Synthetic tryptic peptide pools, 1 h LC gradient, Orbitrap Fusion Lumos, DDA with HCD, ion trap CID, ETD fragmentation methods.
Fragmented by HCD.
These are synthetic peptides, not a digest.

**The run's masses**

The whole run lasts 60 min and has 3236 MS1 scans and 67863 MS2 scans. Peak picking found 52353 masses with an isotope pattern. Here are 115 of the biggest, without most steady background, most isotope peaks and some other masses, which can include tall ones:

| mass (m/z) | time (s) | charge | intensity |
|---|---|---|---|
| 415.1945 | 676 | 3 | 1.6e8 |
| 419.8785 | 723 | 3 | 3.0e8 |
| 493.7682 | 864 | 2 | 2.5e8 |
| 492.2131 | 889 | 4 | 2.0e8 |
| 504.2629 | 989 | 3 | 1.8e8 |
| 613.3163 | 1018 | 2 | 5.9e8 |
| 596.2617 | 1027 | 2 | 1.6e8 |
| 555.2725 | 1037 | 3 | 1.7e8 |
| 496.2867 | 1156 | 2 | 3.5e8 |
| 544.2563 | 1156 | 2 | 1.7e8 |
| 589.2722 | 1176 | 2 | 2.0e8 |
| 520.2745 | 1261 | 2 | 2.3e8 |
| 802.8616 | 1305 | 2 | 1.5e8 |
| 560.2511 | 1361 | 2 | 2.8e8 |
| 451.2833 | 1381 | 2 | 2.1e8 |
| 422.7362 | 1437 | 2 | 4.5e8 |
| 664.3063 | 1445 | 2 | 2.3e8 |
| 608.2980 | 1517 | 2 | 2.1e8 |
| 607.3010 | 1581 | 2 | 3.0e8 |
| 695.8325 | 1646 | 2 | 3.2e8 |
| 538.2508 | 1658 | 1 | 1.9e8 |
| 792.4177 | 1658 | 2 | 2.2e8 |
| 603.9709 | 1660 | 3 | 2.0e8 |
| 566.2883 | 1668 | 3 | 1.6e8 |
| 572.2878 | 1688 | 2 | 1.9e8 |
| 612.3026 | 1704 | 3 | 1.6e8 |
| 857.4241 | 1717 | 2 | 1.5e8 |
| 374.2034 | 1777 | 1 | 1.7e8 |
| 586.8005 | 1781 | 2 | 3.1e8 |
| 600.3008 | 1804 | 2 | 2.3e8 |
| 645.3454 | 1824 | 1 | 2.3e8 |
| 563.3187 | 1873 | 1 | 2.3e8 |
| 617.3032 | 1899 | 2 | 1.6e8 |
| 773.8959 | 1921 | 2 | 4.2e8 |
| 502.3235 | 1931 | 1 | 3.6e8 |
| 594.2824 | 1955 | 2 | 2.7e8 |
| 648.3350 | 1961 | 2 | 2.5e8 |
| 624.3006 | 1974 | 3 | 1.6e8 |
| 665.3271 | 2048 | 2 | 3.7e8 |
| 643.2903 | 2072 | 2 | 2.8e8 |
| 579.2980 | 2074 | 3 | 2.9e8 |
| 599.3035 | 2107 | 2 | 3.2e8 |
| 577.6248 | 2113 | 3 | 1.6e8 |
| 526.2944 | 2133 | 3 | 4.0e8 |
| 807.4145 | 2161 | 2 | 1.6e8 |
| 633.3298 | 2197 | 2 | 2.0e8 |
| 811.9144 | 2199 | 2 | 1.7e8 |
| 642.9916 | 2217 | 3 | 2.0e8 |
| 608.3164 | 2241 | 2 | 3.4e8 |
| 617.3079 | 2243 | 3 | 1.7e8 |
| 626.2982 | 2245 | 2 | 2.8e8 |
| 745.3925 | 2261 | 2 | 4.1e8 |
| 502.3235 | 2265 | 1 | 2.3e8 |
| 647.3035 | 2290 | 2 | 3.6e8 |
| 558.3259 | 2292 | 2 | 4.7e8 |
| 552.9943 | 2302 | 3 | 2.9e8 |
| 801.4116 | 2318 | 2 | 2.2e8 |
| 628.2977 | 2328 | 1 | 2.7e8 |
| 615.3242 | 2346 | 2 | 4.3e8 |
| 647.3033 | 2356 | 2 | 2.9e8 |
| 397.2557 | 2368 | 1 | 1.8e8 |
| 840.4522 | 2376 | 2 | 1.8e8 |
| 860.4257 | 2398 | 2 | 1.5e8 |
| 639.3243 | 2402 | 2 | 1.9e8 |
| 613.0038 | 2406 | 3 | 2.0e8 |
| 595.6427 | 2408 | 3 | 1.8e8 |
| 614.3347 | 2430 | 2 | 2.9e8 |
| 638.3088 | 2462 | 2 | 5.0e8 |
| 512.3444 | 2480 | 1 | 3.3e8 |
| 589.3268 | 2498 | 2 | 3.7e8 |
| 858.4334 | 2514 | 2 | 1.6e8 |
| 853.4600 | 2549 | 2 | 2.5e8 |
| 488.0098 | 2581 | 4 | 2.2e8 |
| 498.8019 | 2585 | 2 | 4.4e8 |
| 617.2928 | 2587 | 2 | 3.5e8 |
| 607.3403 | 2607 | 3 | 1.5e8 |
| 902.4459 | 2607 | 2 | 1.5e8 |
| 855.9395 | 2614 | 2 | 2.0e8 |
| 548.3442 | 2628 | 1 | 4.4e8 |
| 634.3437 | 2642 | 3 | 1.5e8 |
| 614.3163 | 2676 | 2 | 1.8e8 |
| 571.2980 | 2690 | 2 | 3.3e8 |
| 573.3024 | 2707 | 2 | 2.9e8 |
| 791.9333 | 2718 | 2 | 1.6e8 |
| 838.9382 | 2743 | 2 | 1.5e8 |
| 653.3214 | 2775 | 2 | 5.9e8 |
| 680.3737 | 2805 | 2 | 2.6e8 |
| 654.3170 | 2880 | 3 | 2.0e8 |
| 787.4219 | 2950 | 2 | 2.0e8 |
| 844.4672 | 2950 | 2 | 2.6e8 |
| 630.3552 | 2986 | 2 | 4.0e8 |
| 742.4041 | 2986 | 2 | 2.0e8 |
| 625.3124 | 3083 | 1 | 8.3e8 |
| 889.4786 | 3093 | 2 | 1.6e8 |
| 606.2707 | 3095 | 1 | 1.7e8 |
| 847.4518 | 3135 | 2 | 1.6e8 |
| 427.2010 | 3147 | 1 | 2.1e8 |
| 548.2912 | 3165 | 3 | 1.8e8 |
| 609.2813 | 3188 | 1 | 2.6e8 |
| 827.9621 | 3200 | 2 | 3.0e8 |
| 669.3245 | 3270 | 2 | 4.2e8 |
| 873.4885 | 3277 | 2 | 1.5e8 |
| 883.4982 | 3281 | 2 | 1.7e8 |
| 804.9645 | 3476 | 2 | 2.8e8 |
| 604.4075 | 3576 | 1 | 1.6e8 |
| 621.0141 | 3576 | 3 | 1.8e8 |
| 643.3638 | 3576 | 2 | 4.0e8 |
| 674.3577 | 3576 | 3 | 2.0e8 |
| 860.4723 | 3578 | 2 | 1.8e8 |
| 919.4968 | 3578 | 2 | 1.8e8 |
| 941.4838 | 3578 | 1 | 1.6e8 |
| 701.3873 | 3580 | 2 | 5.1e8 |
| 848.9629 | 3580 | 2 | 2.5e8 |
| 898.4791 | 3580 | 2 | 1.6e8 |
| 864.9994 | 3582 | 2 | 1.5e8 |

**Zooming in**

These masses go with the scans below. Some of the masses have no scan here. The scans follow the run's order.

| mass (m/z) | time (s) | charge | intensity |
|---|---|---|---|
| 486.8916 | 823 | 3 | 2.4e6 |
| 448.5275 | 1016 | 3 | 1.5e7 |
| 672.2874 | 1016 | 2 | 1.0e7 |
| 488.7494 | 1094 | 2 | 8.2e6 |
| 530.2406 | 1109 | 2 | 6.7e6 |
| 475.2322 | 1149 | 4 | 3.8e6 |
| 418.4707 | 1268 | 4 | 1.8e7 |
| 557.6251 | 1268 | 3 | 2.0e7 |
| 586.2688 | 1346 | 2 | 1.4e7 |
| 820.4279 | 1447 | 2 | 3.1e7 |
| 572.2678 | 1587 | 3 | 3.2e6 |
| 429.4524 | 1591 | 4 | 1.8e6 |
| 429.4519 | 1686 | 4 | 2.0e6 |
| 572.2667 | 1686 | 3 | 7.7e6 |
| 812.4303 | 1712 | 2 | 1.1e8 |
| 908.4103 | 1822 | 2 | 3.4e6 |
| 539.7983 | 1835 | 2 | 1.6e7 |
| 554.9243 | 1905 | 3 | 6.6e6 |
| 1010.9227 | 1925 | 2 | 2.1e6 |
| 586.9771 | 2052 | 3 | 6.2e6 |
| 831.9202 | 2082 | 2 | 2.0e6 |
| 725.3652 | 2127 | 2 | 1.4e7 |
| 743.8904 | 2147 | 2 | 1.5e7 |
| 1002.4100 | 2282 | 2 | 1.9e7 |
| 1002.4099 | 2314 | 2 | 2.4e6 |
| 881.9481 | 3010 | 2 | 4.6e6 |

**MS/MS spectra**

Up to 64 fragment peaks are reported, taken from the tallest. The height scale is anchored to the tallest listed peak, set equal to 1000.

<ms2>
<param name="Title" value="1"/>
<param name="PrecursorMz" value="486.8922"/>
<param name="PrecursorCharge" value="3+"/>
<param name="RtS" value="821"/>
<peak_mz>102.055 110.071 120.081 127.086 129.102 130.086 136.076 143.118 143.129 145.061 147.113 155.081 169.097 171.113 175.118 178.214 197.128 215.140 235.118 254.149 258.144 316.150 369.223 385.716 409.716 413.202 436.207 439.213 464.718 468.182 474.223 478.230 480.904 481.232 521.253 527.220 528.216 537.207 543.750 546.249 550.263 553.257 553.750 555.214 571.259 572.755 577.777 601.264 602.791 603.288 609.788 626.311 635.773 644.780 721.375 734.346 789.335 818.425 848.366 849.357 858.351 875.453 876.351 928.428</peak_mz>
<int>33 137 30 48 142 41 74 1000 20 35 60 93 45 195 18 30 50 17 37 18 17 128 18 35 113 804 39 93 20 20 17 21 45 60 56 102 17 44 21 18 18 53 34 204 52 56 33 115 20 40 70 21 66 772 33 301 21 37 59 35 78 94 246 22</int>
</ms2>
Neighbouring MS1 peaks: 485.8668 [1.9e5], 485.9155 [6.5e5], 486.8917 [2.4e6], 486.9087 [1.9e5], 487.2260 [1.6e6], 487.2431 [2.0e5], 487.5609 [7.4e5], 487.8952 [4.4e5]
Possible peptides:
#1 GISGSEGHPSHPPAE (99%)
Interpreted peaks:
- 102.055: imm(E)
- 110.071: imm(H)
- 143.118: a2
- 145.061: int(SG)
- 169.097: int(PA)
- 171.113: b2
- 235.118: int(HP)
- 258.144: b3
- 316.150: y3
- 413.202: y4
- 436.207: y8^2+
- 464.718: y9^2+
- 550.263: y5
- 572.755: y11^2+
- 601.264: y12^2+
- 635.773: y13-H2O^2+
- 644.780: y13^2+
- 734.346: y7
- 928.428: y9

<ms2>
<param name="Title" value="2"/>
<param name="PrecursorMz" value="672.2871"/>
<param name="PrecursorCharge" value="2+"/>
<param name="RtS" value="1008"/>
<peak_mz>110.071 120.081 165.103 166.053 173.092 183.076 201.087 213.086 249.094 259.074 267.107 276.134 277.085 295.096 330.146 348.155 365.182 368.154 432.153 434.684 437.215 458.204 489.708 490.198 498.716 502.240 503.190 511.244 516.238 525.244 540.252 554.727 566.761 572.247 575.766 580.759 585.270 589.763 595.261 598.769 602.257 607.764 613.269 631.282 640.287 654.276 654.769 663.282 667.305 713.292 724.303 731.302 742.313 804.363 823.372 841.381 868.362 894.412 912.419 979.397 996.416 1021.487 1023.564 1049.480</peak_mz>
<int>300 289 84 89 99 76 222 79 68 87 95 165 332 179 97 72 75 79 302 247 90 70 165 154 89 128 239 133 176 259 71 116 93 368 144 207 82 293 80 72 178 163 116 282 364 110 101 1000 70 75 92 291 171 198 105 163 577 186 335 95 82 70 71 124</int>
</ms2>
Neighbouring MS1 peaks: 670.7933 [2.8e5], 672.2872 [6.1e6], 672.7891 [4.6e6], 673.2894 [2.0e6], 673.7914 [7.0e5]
Possible peptides:
#1 EAFQHEVAHEM[+15.9949] (99%)
Interpreted peaks:
- 110.071: imm(H)
- 120.081: imm(F)
- 166.053: y1
- 173.092: a2
- 183.076: b2-H2O
- 201.087: b2
- 249.094: int(HE-H2O)
- 267.107: int(HE)
- 276.134: int(FQ)
- 277.085: y2-H2O
- 295.096: y2
- 330.146: b3-H2O
- 348.155: b3
- 368.154: y3-CH4SO
- 432.153: y3
- 434.684: y7^2+
- 437.215: int(HEVA)
- 458.204: b4-H2O
- 489.708: y8-H2O^2+
- 490.198: y8-NH3^2+
- 498.716: y8^2+
- 503.190: y4
- 516.238: b9-H2O^2+
- 525.244: b9^2+
- 540.252: y9-CH4SO^2+
- 572.247: y9^2+
- 575.766: y10-CH4SO^2+
- 580.759: b10-H2O^2+
- 585.270: a5
- 589.763: b10^2+
- 595.261: b5-H2O
- 602.257: y5
- 607.764: y10^2+
- 613.269: b5
- 640.287: p-CH4SO^2+
- 663.282: p-H2O^2+
- 667.305: y6-CH4SO
- 713.292: y6-H2O
- 724.303: b6-H2O
- 731.302: y6
- 742.313: b6
- 804.363: y7-CH4SO
- 823.372: b7-H2O
- 841.381: b7
- 868.362: y7
- 894.412: b8-H2O
- 912.419: b8
- 979.397: y8-NH3
- 996.416: y8
- 1021.487: a9
- 1049.480: b9

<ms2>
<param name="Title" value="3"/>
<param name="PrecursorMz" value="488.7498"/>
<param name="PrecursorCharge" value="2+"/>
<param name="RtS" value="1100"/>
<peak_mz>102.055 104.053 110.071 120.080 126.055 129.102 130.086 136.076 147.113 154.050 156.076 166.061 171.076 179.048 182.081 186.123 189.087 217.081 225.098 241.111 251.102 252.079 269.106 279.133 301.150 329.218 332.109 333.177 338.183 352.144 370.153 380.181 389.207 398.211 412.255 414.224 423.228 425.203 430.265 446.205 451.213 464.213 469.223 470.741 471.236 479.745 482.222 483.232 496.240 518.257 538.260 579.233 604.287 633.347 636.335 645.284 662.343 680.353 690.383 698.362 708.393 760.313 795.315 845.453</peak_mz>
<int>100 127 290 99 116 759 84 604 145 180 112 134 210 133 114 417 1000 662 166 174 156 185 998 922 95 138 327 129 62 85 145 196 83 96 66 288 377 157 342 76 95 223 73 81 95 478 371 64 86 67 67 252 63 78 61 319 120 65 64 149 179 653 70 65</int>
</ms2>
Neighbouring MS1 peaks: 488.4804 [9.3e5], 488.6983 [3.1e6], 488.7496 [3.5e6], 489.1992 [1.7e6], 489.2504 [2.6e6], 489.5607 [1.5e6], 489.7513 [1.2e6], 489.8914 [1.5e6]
Possible peptides:
#1 MHTVKTPY (99%)
Interpreted peaks:
- 104.053: imm(M)
- 110.071: imm(H)
- 136.076: imm(Y)
- 182.081: y1
- 241.111: a2
- 269.106: b2
- 279.133: y2
- 329.218: int(TVK)
- 338.183: int(HTV)
- 352.144: b3-H2O
- 370.153: b3
- 380.181: y3
- 389.207: b7-H2O^2+
- 398.211: b7^2+
- 414.224: y7-H2O^2+
- 423.228: y7^2+
- 430.265: int(TVKT)
- 451.213: b4-H2O
- 469.223: b4
- 479.745: p-H2O^2+
- 680.353: b6-H2O
- 690.383: y6-H2O
- 698.362: b6
- 708.393: y6
- 845.453: y7

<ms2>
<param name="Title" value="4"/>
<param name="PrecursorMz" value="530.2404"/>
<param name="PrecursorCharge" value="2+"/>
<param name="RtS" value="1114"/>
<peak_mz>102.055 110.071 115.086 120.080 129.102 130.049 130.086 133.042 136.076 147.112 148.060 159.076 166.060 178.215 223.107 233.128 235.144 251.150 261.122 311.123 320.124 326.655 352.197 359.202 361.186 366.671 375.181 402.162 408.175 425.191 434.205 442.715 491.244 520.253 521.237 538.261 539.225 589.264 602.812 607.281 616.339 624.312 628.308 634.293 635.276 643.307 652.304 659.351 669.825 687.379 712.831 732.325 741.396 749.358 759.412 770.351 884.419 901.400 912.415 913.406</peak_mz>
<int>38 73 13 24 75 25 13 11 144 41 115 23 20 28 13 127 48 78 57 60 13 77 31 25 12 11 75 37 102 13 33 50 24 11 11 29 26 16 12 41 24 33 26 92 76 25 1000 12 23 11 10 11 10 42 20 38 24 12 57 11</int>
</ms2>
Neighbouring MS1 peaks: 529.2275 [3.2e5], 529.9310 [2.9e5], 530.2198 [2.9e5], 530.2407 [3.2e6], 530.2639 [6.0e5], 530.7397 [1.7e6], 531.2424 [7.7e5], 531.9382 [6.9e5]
Possible peptides:
#1 IHTGENPYE (99%)
Interpreted peaks:
- 102.055: imm(E)
- 110.071: imm(H)
- 130.049: y1-H2O
- 136.076: imm(Y)
- 148.060: y1
- 159.076: int(TG)
- 233.128: int(PY-CO)
- 251.150: b2
- 261.122: int(PY)
- 311.123: y2
- 326.655: b6^2+
- 352.197: b3
- 366.671: b7-NH3^2+
- 375.181: b7^2+
- 402.162: int(TGEN)
- 408.175: y3
- 520.253: b5-H2O
- 521.237: p-H2O^2+
- 538.261: b5
- 624.312: a6
- 634.293: b6-H2O
- 635.276: b6-NH3
- 652.304: b6
- 732.325: b7-NH3
- 749.358: b7
- 884.419: a8
- 912.415: b8
- 913.406: b8 isotope

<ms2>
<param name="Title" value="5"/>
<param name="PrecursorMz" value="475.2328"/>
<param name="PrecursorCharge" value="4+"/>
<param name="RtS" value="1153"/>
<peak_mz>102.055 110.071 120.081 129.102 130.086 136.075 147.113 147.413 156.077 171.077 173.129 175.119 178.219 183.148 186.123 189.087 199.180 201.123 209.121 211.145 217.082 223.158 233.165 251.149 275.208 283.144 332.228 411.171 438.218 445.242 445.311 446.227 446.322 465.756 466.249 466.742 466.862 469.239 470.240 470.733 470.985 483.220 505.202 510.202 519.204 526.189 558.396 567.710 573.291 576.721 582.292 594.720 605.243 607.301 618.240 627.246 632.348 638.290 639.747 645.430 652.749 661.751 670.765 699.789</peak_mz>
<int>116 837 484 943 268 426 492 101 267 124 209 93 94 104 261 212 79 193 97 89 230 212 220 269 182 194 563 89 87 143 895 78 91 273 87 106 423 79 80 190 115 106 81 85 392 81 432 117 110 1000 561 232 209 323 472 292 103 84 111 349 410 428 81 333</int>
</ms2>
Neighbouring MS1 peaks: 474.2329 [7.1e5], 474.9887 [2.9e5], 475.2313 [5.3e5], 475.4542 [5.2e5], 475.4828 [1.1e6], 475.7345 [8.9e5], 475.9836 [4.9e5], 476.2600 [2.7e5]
Possible peptides:
#1 HLGHC[+57.0215]TDTDDTSLLGKK (99%)
Interpreted peaks:
- 110.071: imm(H)
- 129.102: y1-H2O
- 130.086: y1-NH3
- 147.113: y1
- 171.077: int(TS-H2O)
- 173.129: int(SL-CO)
- 186.123: int(GK)
- 189.087: int(TS)
- 201.123: int(SL)
- 217.082: int(TD)
- 223.158: y4^2+
- 251.149: b2
- 275.208: y2
- 332.228: y3
- 411.171: b7^2+
- 445.311: y4
- 446.322: y4 isotope
- 470.733: p-H2O^4+
- 470.985: p-H2O^4+ isotope
- 510.202: b9-H2O^2+
- 519.204: b9^2+
- 558.396: y5
- 567.710: b10-H2O^2+
- 576.721: b10^2+
- 618.240: b11-H2O^2+
- 627.246: b11^2+
- 645.430: y6
- 661.751: b12-H2O^2+
- 670.765: b12^2+

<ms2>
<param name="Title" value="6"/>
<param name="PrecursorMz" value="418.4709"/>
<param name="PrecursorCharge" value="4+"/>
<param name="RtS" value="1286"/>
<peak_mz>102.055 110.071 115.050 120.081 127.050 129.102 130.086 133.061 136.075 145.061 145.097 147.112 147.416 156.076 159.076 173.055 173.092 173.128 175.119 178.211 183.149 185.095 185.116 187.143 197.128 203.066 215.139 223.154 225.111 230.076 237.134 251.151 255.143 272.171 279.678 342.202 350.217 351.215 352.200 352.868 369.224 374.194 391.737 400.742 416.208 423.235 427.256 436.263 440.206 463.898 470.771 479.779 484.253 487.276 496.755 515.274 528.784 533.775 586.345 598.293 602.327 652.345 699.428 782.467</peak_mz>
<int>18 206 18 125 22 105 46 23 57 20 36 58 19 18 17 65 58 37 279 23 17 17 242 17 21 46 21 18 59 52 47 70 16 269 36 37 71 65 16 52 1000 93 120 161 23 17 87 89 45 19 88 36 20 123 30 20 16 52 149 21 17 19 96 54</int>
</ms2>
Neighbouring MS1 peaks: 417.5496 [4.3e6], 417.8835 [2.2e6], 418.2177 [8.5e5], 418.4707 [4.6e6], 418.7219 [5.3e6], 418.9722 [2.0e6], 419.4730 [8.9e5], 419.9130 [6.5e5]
Possible peptides:
#1 VHHLVLTASDGGDPPR (99%)
Interpreted peaks:
- 110.071: imm(H)
- 115.050: int(GG)
- 145.061: int(DG-CO)
- 145.097: int(TA-CO)
- 159.076: int(AS)
- 173.055: int(DG)
- 173.092: int(TA)
- 175.119: y1
- 185.116: y3^2+
- 187.143: int(LT-CO)
- 197.128: int(LT-H2O)
- 203.066: int(SD)
- 215.139: int(LT)
- 223.154: int(HL-CO)
- 230.076: int(DGG)
- 237.134: b2
- 251.151: int(HL)
- 255.143: y2-NH3
- 272.171: y2
- 350.217: b6^2+
- 351.215: y3-H2O
- 352.200: y3-NH3
- 369.224: y3
- 374.194: b3
- 391.737: b7-H2O^2+
- 400.742: b7^2+
- 427.256: b8-H2O^2+
- 436.263: b8^2+
- 470.771: b9-H2O^2+
- 479.779: b9^2+
- 484.253: y4
- 487.276: b4
- 586.345: b5
- 598.293: y6
- 699.428: b6
- 782.467: b7-H2O

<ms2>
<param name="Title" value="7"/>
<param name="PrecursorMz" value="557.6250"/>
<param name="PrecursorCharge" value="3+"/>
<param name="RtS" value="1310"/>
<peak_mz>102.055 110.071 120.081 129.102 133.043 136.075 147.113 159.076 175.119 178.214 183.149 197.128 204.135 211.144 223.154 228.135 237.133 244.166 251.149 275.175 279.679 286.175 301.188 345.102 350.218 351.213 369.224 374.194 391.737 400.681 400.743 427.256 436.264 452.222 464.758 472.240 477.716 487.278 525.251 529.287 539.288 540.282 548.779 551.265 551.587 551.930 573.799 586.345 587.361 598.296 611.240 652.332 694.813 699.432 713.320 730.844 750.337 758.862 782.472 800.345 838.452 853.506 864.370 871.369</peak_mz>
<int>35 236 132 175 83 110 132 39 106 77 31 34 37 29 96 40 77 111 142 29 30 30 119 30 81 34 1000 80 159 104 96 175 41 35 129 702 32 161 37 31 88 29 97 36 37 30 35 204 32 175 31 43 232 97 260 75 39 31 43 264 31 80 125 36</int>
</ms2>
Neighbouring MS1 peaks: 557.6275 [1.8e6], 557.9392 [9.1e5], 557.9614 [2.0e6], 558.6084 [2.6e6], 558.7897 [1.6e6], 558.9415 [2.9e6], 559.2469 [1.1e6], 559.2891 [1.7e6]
Same neutral mass as scan 6, at another charge and at about the same time. Recurring here: that scan's b5, b6, b6^2+, b7^2+, b8^2+, y1, y3 and y6.
Possible peptides:
#1 VHHLVLTASDGGDPPR (99%)
Interpreted peaks:
- 110.071: imm(H)
- 159.076: int(AS)
- 175.119: y1
- 223.154: int(HL-CO)
- 237.133: b2
- 251.149: int(HL)
- 286.175: int(LTA)
- 345.102: int(DGGD)
- 350.218: b6^2+
- 351.213: y3-H2O
- 369.224: y3
- 374.194: b3
- 391.737: b7-H2O^2+
- 400.681: y8^2+
- 400.743: b7^2+
- 427.256: b8-H2O^2+
- 436.264: b8^2+
- 477.716: y10-H2O^2+
- 487.278: b4
- 586.345: b5
- 598.296: y6
- 699.432: b6
- 713.320: y7
- 782.472: b7-H2O
- 800.345: y8
- 853.506: b8-H2O

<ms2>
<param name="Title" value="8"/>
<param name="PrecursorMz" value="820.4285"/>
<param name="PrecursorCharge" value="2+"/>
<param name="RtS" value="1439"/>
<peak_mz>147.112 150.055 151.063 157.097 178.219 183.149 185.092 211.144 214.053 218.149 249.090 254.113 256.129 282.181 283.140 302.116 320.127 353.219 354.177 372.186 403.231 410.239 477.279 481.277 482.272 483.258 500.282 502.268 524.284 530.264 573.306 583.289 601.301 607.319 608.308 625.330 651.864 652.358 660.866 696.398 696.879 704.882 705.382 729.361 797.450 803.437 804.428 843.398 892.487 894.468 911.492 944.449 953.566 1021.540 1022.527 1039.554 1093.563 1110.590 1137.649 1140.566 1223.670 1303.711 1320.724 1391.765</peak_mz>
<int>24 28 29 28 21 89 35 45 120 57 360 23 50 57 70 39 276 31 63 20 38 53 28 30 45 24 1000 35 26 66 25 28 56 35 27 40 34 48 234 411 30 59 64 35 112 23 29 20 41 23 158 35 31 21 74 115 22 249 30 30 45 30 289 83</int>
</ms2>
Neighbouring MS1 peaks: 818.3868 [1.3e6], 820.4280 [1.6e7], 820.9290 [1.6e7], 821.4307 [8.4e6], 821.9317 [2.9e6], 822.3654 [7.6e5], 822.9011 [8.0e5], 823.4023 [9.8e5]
Possible peptides:
#1 TM[+15.9949]APIAQNTPVPGQAK (99%)
Interpreted peaks:
- 147.112: y1
- 183.149: int(PI-CO)
- 185.092: b2-CH4SO
- 211.144: int(PI)
- 218.149: y2
- 249.090: b2
- 256.129: b3-CH4SO
- 282.181: int(API)
- 283.140: int(PGQ)
- 302.116: b3-H2O
- 320.127: b3
- 353.219: int(APIA)
- 354.177: int(PGQA)
- 403.231: y4
- 410.239: int(PIAQ)
- 483.258: y5-NH3
- 500.282: y5
- 502.268: a5
- 524.284: int(PIAQN)
- 530.264: b5
- 573.306: a6
- 583.289: b6-H2O
- 601.301: b6
- 625.330: int(PIAQNT)
- 651.864: y13-H2O^2+
- 652.358: y13-NH3^2+
- 660.866: y13^2+
- 696.398: y7
- 729.361: b7
- 797.450: y8
- 843.398: b8
- 894.468: y9-NH3
- 911.492: y9
- 944.449: b9
- 1021.540: y10-H2O
- 1022.527: y10-NH3
- 1039.554: y10
- 1093.563: y11-NH3
- 1110.590: y11
- 1140.566: b11
- 1223.670: y12
- 1320.724: y13
- 1391.765: y14

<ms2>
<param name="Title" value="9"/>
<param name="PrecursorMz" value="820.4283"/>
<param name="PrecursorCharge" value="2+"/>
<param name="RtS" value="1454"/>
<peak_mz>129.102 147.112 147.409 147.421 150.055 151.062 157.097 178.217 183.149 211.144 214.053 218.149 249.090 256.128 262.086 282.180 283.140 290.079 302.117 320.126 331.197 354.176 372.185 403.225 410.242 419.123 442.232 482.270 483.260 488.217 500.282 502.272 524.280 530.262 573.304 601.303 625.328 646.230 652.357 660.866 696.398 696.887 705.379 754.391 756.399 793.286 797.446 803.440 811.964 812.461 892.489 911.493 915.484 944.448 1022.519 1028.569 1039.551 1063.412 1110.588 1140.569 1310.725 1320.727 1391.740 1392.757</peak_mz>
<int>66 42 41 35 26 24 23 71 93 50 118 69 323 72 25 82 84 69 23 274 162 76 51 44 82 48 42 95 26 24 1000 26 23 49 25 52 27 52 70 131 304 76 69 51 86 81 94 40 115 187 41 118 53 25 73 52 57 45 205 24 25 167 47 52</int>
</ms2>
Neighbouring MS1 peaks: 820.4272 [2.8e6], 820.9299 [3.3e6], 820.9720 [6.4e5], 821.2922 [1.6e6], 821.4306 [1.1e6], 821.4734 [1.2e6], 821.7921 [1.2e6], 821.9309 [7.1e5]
Same precursor as scan 8 and at about the same time. Shared peaks include that scan's y5, y7, y8, y9, y10, y11, y13 and y13^2+.
Possible peptides:
#1 TM[+15.9949]APIAQNTPVPGQAK (99%)
Interpreted peaks:
- 129.102: y1-H2O
- 147.112: y1
- 183.149: int(PI-CO)
- 211.144: int(PI)
- 218.149: y2
- 249.090: b2
- 256.128: b3-CH4SO
- 282.180: int(API)
- 283.140: int(PGQ)
- 302.117: b3-H2O
- 320.126: b3
- 354.176: int(PGQA)
- 403.225: y4
- 410.242: int(PIAQ)
- 483.260: y5-NH3
- 500.282: y5
- 502.272: a5
- 524.280: int(PIAQN)
- 530.262: b5
- 573.304: a6
- 601.303: b6
- 625.328: int(PIAQNT)
- 652.357: y13-NH3^2+
- 660.866: y13^2+
- 696.398: y7
- 797.446: y8
- 911.493: y9
- 944.448: b9
- 1022.519: y10-NH3
- 1039.551: y10
- 1110.588: y11
- 1140.569: b11
- 1320.727: y13

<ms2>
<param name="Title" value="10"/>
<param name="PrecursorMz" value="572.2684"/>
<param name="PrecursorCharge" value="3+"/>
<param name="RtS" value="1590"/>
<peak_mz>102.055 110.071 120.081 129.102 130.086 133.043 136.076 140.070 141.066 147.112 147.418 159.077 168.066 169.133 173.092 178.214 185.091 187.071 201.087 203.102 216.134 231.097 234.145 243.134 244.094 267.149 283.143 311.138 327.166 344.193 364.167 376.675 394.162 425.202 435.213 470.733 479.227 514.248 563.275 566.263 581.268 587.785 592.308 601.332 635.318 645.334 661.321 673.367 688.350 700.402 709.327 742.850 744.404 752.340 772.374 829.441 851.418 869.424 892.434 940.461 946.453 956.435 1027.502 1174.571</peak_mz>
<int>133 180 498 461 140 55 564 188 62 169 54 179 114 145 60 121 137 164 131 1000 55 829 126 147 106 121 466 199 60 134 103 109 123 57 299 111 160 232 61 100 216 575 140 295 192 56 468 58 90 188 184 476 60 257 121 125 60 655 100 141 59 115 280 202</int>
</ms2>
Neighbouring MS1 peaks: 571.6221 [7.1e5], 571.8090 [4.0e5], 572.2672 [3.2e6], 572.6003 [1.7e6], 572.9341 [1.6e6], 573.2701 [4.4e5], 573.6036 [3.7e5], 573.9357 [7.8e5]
Possible peptides:
#1 EYTFFSAPHHTYSK (98%)
Interpreted peaks:
- 102.055: a1
- 110.071: imm(H)
- 120.081: imm(F)
- 129.102: y1-H2O
- 130.086: y1-NH3
- 136.076: imm(Y)
- 141.066: int(SA-H2O)
- 147.112: y1
- 159.077: int(SA)
- 216.134: y2-H2O
- 234.145: y2
- 394.162: b3
- 435.213: y7^2+
- 470.733: y8^2+
- 514.248: y9^2+
- 566.263: p-H2O^3+
- 587.785: y10^2+
- 635.318: y5
- 661.321: y11^2+
- 772.374: y6
- 851.418: y7-H2O
- 869.424: y7
- 940.461: y8
- 1027.502: y9
- 1174.571: y10

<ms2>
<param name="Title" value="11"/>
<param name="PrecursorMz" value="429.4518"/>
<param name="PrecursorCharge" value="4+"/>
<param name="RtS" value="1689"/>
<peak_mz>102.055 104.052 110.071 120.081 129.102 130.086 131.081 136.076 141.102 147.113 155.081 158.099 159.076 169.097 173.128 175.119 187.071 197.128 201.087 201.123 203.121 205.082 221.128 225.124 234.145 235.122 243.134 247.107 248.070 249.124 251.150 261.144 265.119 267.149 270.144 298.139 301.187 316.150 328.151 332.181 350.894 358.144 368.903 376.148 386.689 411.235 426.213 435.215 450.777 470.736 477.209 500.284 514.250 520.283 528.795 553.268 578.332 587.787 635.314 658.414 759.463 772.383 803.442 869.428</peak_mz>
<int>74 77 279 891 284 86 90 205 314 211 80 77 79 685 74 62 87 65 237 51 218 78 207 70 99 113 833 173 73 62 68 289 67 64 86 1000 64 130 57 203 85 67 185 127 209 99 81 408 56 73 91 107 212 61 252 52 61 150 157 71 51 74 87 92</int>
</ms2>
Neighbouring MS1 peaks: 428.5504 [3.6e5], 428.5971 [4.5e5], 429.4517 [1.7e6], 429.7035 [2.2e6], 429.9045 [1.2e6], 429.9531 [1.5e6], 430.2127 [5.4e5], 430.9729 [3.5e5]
Same neutral mass as scan 10, at another charge, but 2 min later. The peaks in common include that scan's y2, y5, y6, y7, y7^2+, y8^2+, y9^2+ and y10^2+.
Possible peptides:
#1 EYTFFSAPHHTYSK (99%)
Interpreted peaks:
- 102.055: a1
- 110.071: imm(H)
- 120.081: imm(F)
- 129.102: y1-H2O
- 130.086: y1-NH3
- 136.076: imm(Y)
- 147.113: y1
- 234.145: y2
- 265.119: a2
- 376.148: b3-H2O
- 386.689: y6^2+
- 426.213: y7-H2O^2+
- 435.215: y7^2+
- 470.736: y8^2+
- 514.250: y9^2+
- 587.787: y10^2+
- 635.314: y5
- 772.383: y6
- 869.428: y7

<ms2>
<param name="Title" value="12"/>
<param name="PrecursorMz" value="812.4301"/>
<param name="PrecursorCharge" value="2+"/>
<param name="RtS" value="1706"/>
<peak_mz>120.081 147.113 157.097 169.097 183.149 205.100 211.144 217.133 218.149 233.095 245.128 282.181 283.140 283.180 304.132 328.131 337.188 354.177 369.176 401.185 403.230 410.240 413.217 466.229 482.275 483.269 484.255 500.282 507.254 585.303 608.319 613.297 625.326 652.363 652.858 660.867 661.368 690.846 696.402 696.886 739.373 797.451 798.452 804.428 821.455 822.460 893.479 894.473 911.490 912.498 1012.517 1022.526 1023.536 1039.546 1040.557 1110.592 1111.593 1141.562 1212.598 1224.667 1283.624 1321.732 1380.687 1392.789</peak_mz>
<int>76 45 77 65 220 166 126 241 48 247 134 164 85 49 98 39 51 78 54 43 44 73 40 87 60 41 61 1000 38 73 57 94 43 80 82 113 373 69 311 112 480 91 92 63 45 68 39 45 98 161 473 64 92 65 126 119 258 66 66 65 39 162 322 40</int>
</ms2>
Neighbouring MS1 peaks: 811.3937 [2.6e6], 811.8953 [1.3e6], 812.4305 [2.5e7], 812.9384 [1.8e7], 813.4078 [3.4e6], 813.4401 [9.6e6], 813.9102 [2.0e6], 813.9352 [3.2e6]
Against scan 9, this peptide measures about 16.00 Da lighter. Shared peaks include scan 9's y4, y5, y7, y8, y9, y10, y11 and y13^2+. Moved by the same mass: that scan's b2 to 233.095, b3 to 304.132, b6 to 585.303.
Possible peptides:
#1 TMAPIAQNTPVPGQAK (99%)
Interpreted peaks:
- 147.113: y1
- 205.100: a2
- 218.149: y2
- 233.095: b2
- 282.181: int(API)
- 283.140: int(PGQ)
- 283.180: int(API) isotope
- 304.132: b3
- 354.177: int(PGQA)
- 401.185: b4
- 403.230: y4
- 410.240: int(PIAQ)
- 500.282: y5
- 585.303: b6
- 625.326: int(PIAQNT)
- 660.867: y13^2+
- 696.402: y7
- 797.451: y8
- 798.452: y8 isotope
- 893.479: y9-H2O
- 894.473: y9-NH3
- 911.490: y9
- 1022.526: y10-NH3
- 1039.546: y10
- 1110.592: y11
Another precursor seems to contribute: FPPAAEPGGLQEQAGR (2+), giving b2 245.128, b4 413.217, b5 484.255, b6 613.297, y10 1012.517, y11 1141.562, y12 1212.598, y13 1283.624, y14 1380.687

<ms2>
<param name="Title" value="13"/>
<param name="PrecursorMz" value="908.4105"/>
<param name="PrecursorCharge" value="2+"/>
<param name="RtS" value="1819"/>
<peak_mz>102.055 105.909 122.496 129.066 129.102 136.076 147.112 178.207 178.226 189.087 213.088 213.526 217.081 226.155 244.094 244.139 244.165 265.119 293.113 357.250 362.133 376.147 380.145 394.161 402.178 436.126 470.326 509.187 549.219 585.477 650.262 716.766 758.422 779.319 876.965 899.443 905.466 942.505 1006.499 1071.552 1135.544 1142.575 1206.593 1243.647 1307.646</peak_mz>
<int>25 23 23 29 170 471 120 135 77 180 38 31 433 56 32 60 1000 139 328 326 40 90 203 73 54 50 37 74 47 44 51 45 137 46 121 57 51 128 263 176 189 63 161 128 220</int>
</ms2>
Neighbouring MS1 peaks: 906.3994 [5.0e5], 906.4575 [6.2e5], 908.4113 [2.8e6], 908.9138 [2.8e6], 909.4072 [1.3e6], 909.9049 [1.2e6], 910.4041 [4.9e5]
Possible peptides:
#1 SEYETAETM[+15.9949]C[+57.0215]QILPK (99%)
Interpreted peaks:
- 102.055: imm(E)
- 129.102: y1-H2O
- 136.076: imm(Y)
- 147.112: y1
- 189.087: a2
- 217.081: b2
- 226.155: y2-H2O
- 244.165: y2
- 265.119: int(EY-CO)
- 293.113: int(EY)
- 357.250: y3
- 362.133: b3-H2O
- 376.147: int(YET-H2O)
- 380.145: b3
- 394.161: int(YET)
- 402.178: int(C[+57.0215]QI)
- 436.126: int(M[+15.9949]C[+57.0215]Q)
- 470.326: y4
- 509.187: b4
- 549.219: int(M[+15.9949]C[+57.0215]QI)
- 758.422: y6
- 905.466: y7
- 942.505: y8-CH4SO
- 1006.499: y8
- 1071.552: y9-CH4SO
- 1135.544: y9
- 1142.575: y10-CH4SO
- 1206.593: y10
- 1243.647: y11-CH4SO
- 1307.646: y11

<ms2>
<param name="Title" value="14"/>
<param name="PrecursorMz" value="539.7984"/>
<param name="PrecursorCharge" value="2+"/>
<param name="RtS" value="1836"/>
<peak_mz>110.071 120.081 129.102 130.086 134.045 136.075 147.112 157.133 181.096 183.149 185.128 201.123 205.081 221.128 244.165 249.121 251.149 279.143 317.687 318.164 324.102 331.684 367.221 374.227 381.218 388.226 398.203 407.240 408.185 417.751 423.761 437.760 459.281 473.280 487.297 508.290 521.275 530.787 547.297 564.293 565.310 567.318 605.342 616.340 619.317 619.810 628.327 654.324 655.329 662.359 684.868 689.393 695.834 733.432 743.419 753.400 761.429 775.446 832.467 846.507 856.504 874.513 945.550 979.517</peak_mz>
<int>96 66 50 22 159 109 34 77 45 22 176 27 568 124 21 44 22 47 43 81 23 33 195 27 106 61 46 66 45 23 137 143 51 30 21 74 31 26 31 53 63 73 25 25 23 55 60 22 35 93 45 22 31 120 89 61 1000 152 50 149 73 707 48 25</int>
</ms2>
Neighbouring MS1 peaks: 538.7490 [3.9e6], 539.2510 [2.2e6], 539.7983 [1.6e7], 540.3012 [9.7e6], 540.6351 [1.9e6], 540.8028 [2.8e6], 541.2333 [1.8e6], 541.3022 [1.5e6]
Possible peptides:
#1 VGIHTGPVLAD (99%)
Interpreted peaks:
- 110.071: imm(H)
- 129.102: a2
- 134.045: y1
- 157.133: int(LA-CO)
- 185.128: int(LA)
- 205.081: y2
- 251.149: int(IH)
- 318.164: y3
- 331.684: b7^2+
- 381.218: b8^2+
- 407.240: b4
- 437.760: b9^2+
- 473.280: b10^2+
- 508.290: b5
- 530.787: p-H2O^2+
- 547.297: b6-H2O
- 565.310: b6
- 662.359: b7
- 733.432: a8
- 743.419: b8-H2O
- 761.429: b8
- 846.507: a9
- 856.504: b9-H2O
- 874.513: b9
- 945.550: b10
- 979.517: y10

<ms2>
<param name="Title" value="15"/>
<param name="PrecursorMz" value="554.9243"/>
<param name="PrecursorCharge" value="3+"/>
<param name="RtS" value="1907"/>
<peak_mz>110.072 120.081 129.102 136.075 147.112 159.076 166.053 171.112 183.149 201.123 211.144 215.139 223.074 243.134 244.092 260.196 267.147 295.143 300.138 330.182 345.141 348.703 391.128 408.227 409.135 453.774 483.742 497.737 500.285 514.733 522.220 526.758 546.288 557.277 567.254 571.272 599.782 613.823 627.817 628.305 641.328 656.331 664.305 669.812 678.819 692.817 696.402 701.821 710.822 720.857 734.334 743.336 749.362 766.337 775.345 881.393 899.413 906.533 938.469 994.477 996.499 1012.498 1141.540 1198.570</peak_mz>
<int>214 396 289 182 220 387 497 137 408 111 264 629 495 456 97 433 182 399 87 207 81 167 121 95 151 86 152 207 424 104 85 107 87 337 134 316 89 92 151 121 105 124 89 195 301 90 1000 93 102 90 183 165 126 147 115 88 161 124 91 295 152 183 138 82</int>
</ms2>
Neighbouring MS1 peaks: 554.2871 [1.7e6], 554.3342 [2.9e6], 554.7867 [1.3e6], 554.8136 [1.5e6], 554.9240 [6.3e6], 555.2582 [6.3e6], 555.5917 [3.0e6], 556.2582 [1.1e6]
Possible peptides:
#1 IESYLHNHFIGEGM[+15.9949] (99%)
Interpreted peaks:
- 110.072: imm(H)
- 120.081: imm(F)
- 136.075: imm(Y)
- 159.076: y2-CH4SO
- 166.053: y1
- 215.139: a2
- 223.074: y2
- 243.134: b2
- 244.092: int(GEG)
- 345.141: y4-CH4SO
- 391.128: y4-H2O
- 409.135: y4
- 497.737: b8^2+
- 522.220: y5
- 571.272: b9^2+
- 627.817: b10^2+
- 656.331: b11^2+
- 678.819: y12-CH4SO^2+
- 701.821: y12-H2O^2+
- 710.822: y12^2+
- 720.857: b12^2+
- 743.336: y13-CH4SO^2+
- 749.362: b13^2+
- 766.337: y13-H2O^2+
- 775.345: y13^2+
- 994.477: b8
- 1141.540: b9

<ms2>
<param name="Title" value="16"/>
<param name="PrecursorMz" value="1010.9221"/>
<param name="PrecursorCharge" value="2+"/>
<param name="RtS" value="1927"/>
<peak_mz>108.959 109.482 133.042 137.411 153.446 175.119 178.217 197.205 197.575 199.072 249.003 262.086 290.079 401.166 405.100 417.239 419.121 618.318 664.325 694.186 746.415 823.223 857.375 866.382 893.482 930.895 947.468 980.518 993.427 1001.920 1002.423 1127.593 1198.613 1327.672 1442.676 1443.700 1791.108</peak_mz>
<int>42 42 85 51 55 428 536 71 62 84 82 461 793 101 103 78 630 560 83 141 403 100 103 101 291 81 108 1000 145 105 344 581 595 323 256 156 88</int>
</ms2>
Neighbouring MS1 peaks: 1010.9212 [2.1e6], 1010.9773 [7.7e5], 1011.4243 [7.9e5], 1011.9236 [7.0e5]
Possible peptides:
#1 C[+57.0215]EEC[+57.0215]DEAFSFKSNLER (99%)
Interpreted peaks:
- 133.042: a1
- 175.119: y1
- 262.086: a2
- 290.079: b2
- 405.100: int(EC[+57.0215]D)
- 417.239: y3
- 419.121: b3
- 618.318: y5
- 664.325: y11^2+
- 694.186: b5
- 746.415: y6
- 823.223: b6
- 857.375: y14-H2O^2+
- 866.382: y14^2+
- 893.482: y7
- 930.895: y15^2+
- 980.518: y8
- 1001.920: p-H2O^2+
- 1002.423: p-NH3^2+
- 1127.593: y9
- 1198.613: y10
- 1327.672: y11
- 1442.676: y12
- 1443.700: y12 isotope

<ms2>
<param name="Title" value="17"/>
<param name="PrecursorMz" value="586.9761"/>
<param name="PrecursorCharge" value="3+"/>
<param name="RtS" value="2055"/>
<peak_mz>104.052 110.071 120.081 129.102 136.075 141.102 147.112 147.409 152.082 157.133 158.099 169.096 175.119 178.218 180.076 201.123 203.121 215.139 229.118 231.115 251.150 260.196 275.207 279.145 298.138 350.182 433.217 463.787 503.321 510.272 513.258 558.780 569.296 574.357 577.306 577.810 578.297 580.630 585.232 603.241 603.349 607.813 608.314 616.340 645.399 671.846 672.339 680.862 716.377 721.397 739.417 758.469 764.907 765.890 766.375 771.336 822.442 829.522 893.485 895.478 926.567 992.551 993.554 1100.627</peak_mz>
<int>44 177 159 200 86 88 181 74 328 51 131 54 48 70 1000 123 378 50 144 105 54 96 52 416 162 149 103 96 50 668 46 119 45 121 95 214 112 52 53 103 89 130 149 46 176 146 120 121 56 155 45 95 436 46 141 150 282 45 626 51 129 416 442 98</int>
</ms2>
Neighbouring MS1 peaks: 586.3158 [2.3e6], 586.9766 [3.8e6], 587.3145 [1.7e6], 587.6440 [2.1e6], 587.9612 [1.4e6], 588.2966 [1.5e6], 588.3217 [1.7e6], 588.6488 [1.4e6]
Possible peptides:
#1 MVPAEMSSPALAAVEKK (99%)
Interpreted peaks:
- 104.052: imm(M)
- 129.102: y1-H2O
- 147.112: y1
- 203.121: a2
- 231.115: b2
- 275.207: y2
- 298.138: int(PAE)
- 463.787: y9^2+
- 503.321: y4
- 510.272: y15^3+
- 574.357: y5
- 603.241: int(PAEMSS)
- 616.340: y12^2+
- 645.399: y6
- 671.846: y13-H2O^2+
- 672.339: y13-NH3^2+
- 680.862: y13^2+
- 716.377: y14^2+
- 758.469: y7
- 764.907: y15^2+
- 829.522: y8
- 926.567: y9
- 1100.627: y11

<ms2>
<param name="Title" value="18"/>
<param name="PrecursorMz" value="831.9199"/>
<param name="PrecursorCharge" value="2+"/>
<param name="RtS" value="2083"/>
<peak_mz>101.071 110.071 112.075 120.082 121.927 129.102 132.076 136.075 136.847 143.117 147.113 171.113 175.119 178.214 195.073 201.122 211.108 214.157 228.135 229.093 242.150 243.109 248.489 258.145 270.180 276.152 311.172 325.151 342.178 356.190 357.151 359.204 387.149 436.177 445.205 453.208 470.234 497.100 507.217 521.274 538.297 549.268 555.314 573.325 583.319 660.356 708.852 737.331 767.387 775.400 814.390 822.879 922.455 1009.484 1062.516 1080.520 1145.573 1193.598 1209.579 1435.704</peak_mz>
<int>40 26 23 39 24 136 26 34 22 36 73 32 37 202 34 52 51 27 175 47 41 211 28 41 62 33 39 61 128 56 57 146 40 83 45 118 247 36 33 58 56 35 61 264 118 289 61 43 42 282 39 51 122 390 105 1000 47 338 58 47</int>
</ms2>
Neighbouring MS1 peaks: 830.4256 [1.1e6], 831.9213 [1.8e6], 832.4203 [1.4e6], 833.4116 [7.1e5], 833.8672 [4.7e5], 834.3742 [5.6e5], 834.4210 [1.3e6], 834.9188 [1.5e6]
Possible peptides:
#1 LNNQIASFDSPSLEK (99%)
Interpreted peaks:
- 101.071: imm(Q)
- 120.082: imm(F)
- 129.102: y1-H2O
- 147.113: y1
- 201.122: int(SL)
- 211.108: b2-NH3
- 214.157: int(QI-CO)
- 228.135: b2
- 229.093: int(NN)
- 242.150: int(QI)
- 243.109: int(NQ)
- 258.145: y2-H2O
- 276.152: y2
- 325.151: b3-NH3
- 342.178: b3
- 356.190: int(NQI)
- 357.151: int(NNQ)
- 387.149: int(DSPS)
- 453.208: b4-NH3
- 470.234: b4
- 555.314: y5-H2O
- 573.325: y5
- 583.319: b5
- 660.356: y6
- 922.455: y8
- 1009.484: y9
- 1062.516: y10-H2O
- 1080.520: y10
- 1193.598: y11
- 1435.704: y13

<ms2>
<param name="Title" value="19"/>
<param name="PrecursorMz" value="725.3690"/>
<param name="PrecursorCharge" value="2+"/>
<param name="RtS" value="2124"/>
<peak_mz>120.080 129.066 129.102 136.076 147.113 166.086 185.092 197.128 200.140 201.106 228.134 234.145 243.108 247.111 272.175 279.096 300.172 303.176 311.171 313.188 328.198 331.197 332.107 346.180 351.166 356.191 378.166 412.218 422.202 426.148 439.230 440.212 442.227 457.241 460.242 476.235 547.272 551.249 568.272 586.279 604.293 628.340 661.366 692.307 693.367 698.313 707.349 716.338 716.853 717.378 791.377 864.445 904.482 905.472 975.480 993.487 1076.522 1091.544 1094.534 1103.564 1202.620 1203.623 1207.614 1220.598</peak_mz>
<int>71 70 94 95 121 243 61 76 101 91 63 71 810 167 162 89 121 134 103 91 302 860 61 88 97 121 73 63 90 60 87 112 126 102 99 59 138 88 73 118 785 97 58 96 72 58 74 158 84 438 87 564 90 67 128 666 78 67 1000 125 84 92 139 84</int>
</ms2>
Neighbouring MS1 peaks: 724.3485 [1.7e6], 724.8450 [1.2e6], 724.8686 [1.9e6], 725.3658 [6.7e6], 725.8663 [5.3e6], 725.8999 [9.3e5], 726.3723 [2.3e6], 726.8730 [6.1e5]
Possible peptides:
#1 QNLTEFIGSEPSK (90%)
Interpreted peaks:
- 120.080: imm(F)
- 129.102: y1-H2O
- 147.113: y1
- 185.092: int(PS)
- 200.140: int(NL-CO)
- 228.134: int(NL)
- 234.145: y2
- 243.108: b2
- 313.188: y3-H2O
- 328.198: a3
- 331.197: y3
- 356.191: b3
- 378.166: int(TEF)
- 439.230: b4-H2O
- 440.212: b4-NH3
- 442.227: y4-H2O
- 457.241: b4
- 460.242: y4
- 547.272: y5
- 568.272: b5-H2O
- 586.279: b5
- 604.293: y6
- 716.853: p-NH3^2+
- 717.378: y7
- 864.445: y8
- 975.480: y9-H2O
- 993.487: y9
- 1076.522: y10-H2O
- 1094.534: y10
- 1207.614: y11

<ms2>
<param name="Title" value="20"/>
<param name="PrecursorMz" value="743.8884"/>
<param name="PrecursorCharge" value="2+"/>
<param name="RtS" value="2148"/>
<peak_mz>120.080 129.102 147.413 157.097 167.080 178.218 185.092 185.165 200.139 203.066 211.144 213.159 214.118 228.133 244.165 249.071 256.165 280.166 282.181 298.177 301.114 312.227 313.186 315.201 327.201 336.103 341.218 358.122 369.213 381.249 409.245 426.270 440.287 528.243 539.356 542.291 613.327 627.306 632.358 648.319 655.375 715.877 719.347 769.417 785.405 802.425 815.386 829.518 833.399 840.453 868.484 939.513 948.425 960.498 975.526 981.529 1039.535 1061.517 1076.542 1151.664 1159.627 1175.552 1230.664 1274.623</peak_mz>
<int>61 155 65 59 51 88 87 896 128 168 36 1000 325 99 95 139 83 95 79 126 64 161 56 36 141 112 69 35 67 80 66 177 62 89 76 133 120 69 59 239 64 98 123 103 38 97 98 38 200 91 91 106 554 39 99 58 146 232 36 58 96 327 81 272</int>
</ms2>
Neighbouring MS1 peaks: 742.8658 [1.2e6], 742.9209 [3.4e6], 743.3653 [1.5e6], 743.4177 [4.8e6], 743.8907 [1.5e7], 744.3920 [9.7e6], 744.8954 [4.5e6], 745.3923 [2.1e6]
Possible peptides:
#1 LVVNIDNAKLASDD (99%)
Interpreted peaks:
- 185.165: a2
- 200.139: int(AK)
- 203.066: int(SD)
- 213.159: b2
- 214.118: int(VN)
- 228.133: int(NI)
- 249.071: y2
- 301.114: int(DNA)
- 312.227: b3
- 313.186: int(VVN)
- 327.201: int(VNI)
- 336.103: y3
- 409.245: b4-NH3
- 426.270: b4
- 539.356: b5
- 648.319: y6
- 815.386: y8-H2O
- 833.399: y8
- 948.425: y9
- 1061.517: y10
- 1175.552: y11
- 1274.623: y12

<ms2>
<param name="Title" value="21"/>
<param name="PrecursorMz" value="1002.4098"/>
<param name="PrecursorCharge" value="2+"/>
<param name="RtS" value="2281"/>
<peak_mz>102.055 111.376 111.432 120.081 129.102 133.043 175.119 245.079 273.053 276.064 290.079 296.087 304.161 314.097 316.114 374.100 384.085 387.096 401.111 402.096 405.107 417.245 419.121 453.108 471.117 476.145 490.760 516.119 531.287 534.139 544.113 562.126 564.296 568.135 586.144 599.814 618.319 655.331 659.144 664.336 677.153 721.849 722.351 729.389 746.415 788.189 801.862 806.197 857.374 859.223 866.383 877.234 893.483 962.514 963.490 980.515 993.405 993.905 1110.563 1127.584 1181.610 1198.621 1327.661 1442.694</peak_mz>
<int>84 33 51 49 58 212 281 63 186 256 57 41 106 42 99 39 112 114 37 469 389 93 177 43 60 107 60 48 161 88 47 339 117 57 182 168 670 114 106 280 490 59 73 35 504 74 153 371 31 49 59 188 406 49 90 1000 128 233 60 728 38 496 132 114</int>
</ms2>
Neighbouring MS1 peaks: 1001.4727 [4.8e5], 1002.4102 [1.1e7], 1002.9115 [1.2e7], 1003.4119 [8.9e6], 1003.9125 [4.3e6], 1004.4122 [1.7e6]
Against scan 16, this peptide measures about 17.02 Da lighter. Shared peaks include that scan's y7, y8, y9, y10, y11, y11^2+, y12 and y14^2+. Shifted by that mass: that scan's b2 to 273.053, b3 to 402.096, b5 to 677.153, b6 to 806.197.
Possible peptides:
#1 C[+39.9949]EEC[+57.0215]DEAFSFKSNLER (75%)
#2 other (25%)
Interpreted peaks:
- 102.055: imm(E)
- 120.081: imm(F)
- 133.043: imm(C(cam))
- 175.119: y1
- 245.079: int(DE)
- 273.053: b2
- 276.064: int(C[+57.0215]D)
- 290.079: int(EC[+57.0215])
- 304.161: y2
- 316.114: int(DEA)
- 374.100: a3
- 384.085: b3-H2O
- 387.096: int(EC[+57.0215]D-H2O)
- 401.111: int(EEC[+57.0215]-H2O)
- 402.096: b3
- 405.107: int(EC[+57.0215]D)
- 417.245: y3
- 419.121: int(EEC[+57.0215])
- 476.145: int(C[+57.0215]DEA)
- 490.760: y8^2+
- 531.287: y4
- 534.139: a4
- 544.113: b4-H2O
- 562.126: b4
- 564.296: y9^2+
- 599.814: y10^2+
- 618.319: y5
- 655.331: y11-H2O^2+
- 659.144: b5-H2O
- 664.336: y11^2+
- 677.153: b5
- 721.849: y12^2+
- 722.351: y12^2+ isotope
- 729.389: y6-NH3
- 746.415: y6
- 788.189: b6-H2O
- 801.862: y13^2+
- 806.197: b6
- 857.374: y14-H2O^2+
- 859.223: b7-H2O
- 866.383: y14^2+
- 877.234: b7
- 893.483: y7
- 963.490: y8-NH3
- 980.515: y8
- 993.405: p-H2O^2+
- 993.905: p-H2O^2+ isotope
- 1110.563: y9-NH3
- 1127.584: y9
- 1198.621: y10
- 1327.661: y11
- 1442.694: y12

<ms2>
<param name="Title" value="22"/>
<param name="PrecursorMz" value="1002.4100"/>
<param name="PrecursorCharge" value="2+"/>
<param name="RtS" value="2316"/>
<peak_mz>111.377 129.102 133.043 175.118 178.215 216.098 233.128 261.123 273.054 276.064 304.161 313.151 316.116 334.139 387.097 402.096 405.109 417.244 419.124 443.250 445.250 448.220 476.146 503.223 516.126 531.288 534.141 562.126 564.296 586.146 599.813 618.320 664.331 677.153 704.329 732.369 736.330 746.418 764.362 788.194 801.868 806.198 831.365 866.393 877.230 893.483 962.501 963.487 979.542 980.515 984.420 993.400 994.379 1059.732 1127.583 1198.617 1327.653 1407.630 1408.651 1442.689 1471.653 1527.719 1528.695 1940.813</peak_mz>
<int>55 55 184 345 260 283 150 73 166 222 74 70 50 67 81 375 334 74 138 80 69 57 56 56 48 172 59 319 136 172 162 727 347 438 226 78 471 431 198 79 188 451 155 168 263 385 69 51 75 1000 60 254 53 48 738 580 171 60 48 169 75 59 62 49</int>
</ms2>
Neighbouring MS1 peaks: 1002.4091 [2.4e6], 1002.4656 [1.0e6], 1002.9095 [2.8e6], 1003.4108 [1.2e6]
Compared with scan 16, the neutral mass is about 17.02 Da lighter. The peaks in common include scan 16's y6, y7, y8, y9, y10, y11, y11^2+ and y12. Shifted by that mass: that scan's b2 to 273.054, b3 to 402.096, b5 to 677.153, b6 to 806.198.
Possible peptides:
#1 C[+39.9949]EEC[+57.0215]DEAFSFKSNLER (75%)
#2 other (25%)
Interpreted peaks:
- 133.043: imm(C(cam))
- 175.118: y1
- 273.054: b2
- 276.064: int(C[+57.0215]D)
- 304.161: y2
- 316.116: int(DEA)
- 387.097: int(EC[+57.0215]D-H2O)
- 402.096: b3
- 405.109: int(EC[+57.0215]D)
- 417.244: y3
- 419.124: int(EEC[+57.0215])
- 476.146: int(C[+57.0215]DEA)
- 531.288: y4
- 534.141: int(EEC[+57.0215]D)
- 562.126: b4
- 564.296: y9^2+
- 599.813: y10^2+
- 618.320: y5
- 664.331: y11^2+
- 677.153: b5
- 746.418: y6
- 801.868: y13^2+
- 806.198: b6
- 877.230: b7
- 893.483: y7
- 962.501: y8-H2O
- 963.487: y8-NH3
- 980.515: y8
- 993.400: p-H2O^2+
- 1127.583: y9
- 1198.617: y10
- 1327.653: y11
- 1442.689: y12

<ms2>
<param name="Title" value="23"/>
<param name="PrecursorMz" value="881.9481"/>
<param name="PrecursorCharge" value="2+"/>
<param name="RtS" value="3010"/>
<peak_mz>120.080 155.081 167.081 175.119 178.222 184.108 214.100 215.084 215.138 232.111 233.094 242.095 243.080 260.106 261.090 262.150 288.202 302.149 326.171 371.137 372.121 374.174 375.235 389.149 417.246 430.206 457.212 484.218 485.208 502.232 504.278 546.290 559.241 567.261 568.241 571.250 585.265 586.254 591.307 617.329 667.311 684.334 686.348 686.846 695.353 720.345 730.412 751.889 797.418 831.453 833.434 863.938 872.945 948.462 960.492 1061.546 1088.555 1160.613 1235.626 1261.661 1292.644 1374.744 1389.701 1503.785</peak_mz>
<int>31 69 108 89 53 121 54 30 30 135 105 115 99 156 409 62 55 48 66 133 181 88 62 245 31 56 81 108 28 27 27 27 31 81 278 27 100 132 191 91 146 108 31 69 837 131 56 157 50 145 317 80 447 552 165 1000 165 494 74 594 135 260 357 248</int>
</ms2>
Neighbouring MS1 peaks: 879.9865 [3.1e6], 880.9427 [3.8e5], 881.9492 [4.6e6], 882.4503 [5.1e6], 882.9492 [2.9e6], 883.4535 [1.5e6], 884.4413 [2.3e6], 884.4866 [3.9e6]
Possible peptides:
#1 QMELTVIDLESEISR (99%)
Interpreted peaks:
- 175.119: y1
- 215.138: int(LT)
- 232.111: a2
- 233.094: int(ME-CO)
- 242.095: b2-H2O
- 243.080: b2-NH3
- 260.106: b2
- 261.090: int(ME)
- 262.150: y2
- 371.137: b3-H2O
- 372.121: b3-NH3
- 374.174: int(MEL)
- 375.235: y3
- 389.149: b3
- 484.218: b4-H2O
- 485.208: b4-NH3
- 502.232: b4
- 504.278: y4
- 585.265: b5-H2O
- 586.254: b5-NH3
- 591.307: y5
- 684.334: b6-H2O
- 720.345: y6
- 797.418: b7-H2O
- 833.434: y7
- 872.945: p-H2O^2+
- 948.462: y8
- 1061.546: y9
- 1160.613: y10
- 1261.661: y11
- 1374.744: y12
- 1503.785: y13

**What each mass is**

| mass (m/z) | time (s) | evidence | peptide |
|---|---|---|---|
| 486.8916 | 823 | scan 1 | GISGSEGHPSHPPAE |
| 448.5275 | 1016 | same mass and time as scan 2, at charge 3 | EAFQHEVAHEM[+15.9949] |
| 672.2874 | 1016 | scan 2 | EAFQHEVAHEM[+15.9949] |
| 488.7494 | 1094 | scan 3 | MHTVKTPY |
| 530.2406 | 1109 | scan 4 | IHTGENPYE |
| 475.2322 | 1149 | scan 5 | HLGHC[+57.0215]TDTDDTSLLGKK |
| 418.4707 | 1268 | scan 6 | VHHLVLTASDGGDPPR |
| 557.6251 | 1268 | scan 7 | VHHLVLTASDGGDPPR |
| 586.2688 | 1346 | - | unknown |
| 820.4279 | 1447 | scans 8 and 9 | TM[+15.9949]APIAQNTPVPGQAK |
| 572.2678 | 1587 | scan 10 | EYTFFSAPHHTYSK |
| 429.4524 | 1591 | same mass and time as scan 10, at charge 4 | EYTFFSAPHHTYSK |
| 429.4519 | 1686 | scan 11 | EYTFFSAPHHTYSK |
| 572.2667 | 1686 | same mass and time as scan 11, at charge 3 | EYTFFSAPHHTYSK |
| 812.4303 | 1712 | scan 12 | TMAPIAQNTPVPGQAK |
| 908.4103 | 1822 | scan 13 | SEYETAETM[+15.9949]C[+57.0215]QILPK |
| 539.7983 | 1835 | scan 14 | VGIHTGPVLAD |
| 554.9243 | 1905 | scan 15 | IESYLHNHFIGEGM[+15.9949] |
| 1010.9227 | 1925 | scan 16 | C[+57.0215]EEC[+57.0215]DEAFSFKSNLER |
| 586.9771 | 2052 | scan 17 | MVPAEMSSPALAAVEKK |
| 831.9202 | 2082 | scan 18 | LNNQIASFDSPSLEK |
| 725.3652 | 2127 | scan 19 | QNLTEFIGSEPSK |
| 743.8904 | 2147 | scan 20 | LVVNIDNAKLASDD |
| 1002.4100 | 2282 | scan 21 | C[+39.9949]EEC[+57.0215]DEAFSFKSNLER (uncertain) |
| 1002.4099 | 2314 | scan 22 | C[+39.9949]EEC[+57.0215]DEAFSFKSNLER (uncertain) |
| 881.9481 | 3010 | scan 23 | QMELTVIDLESEISR |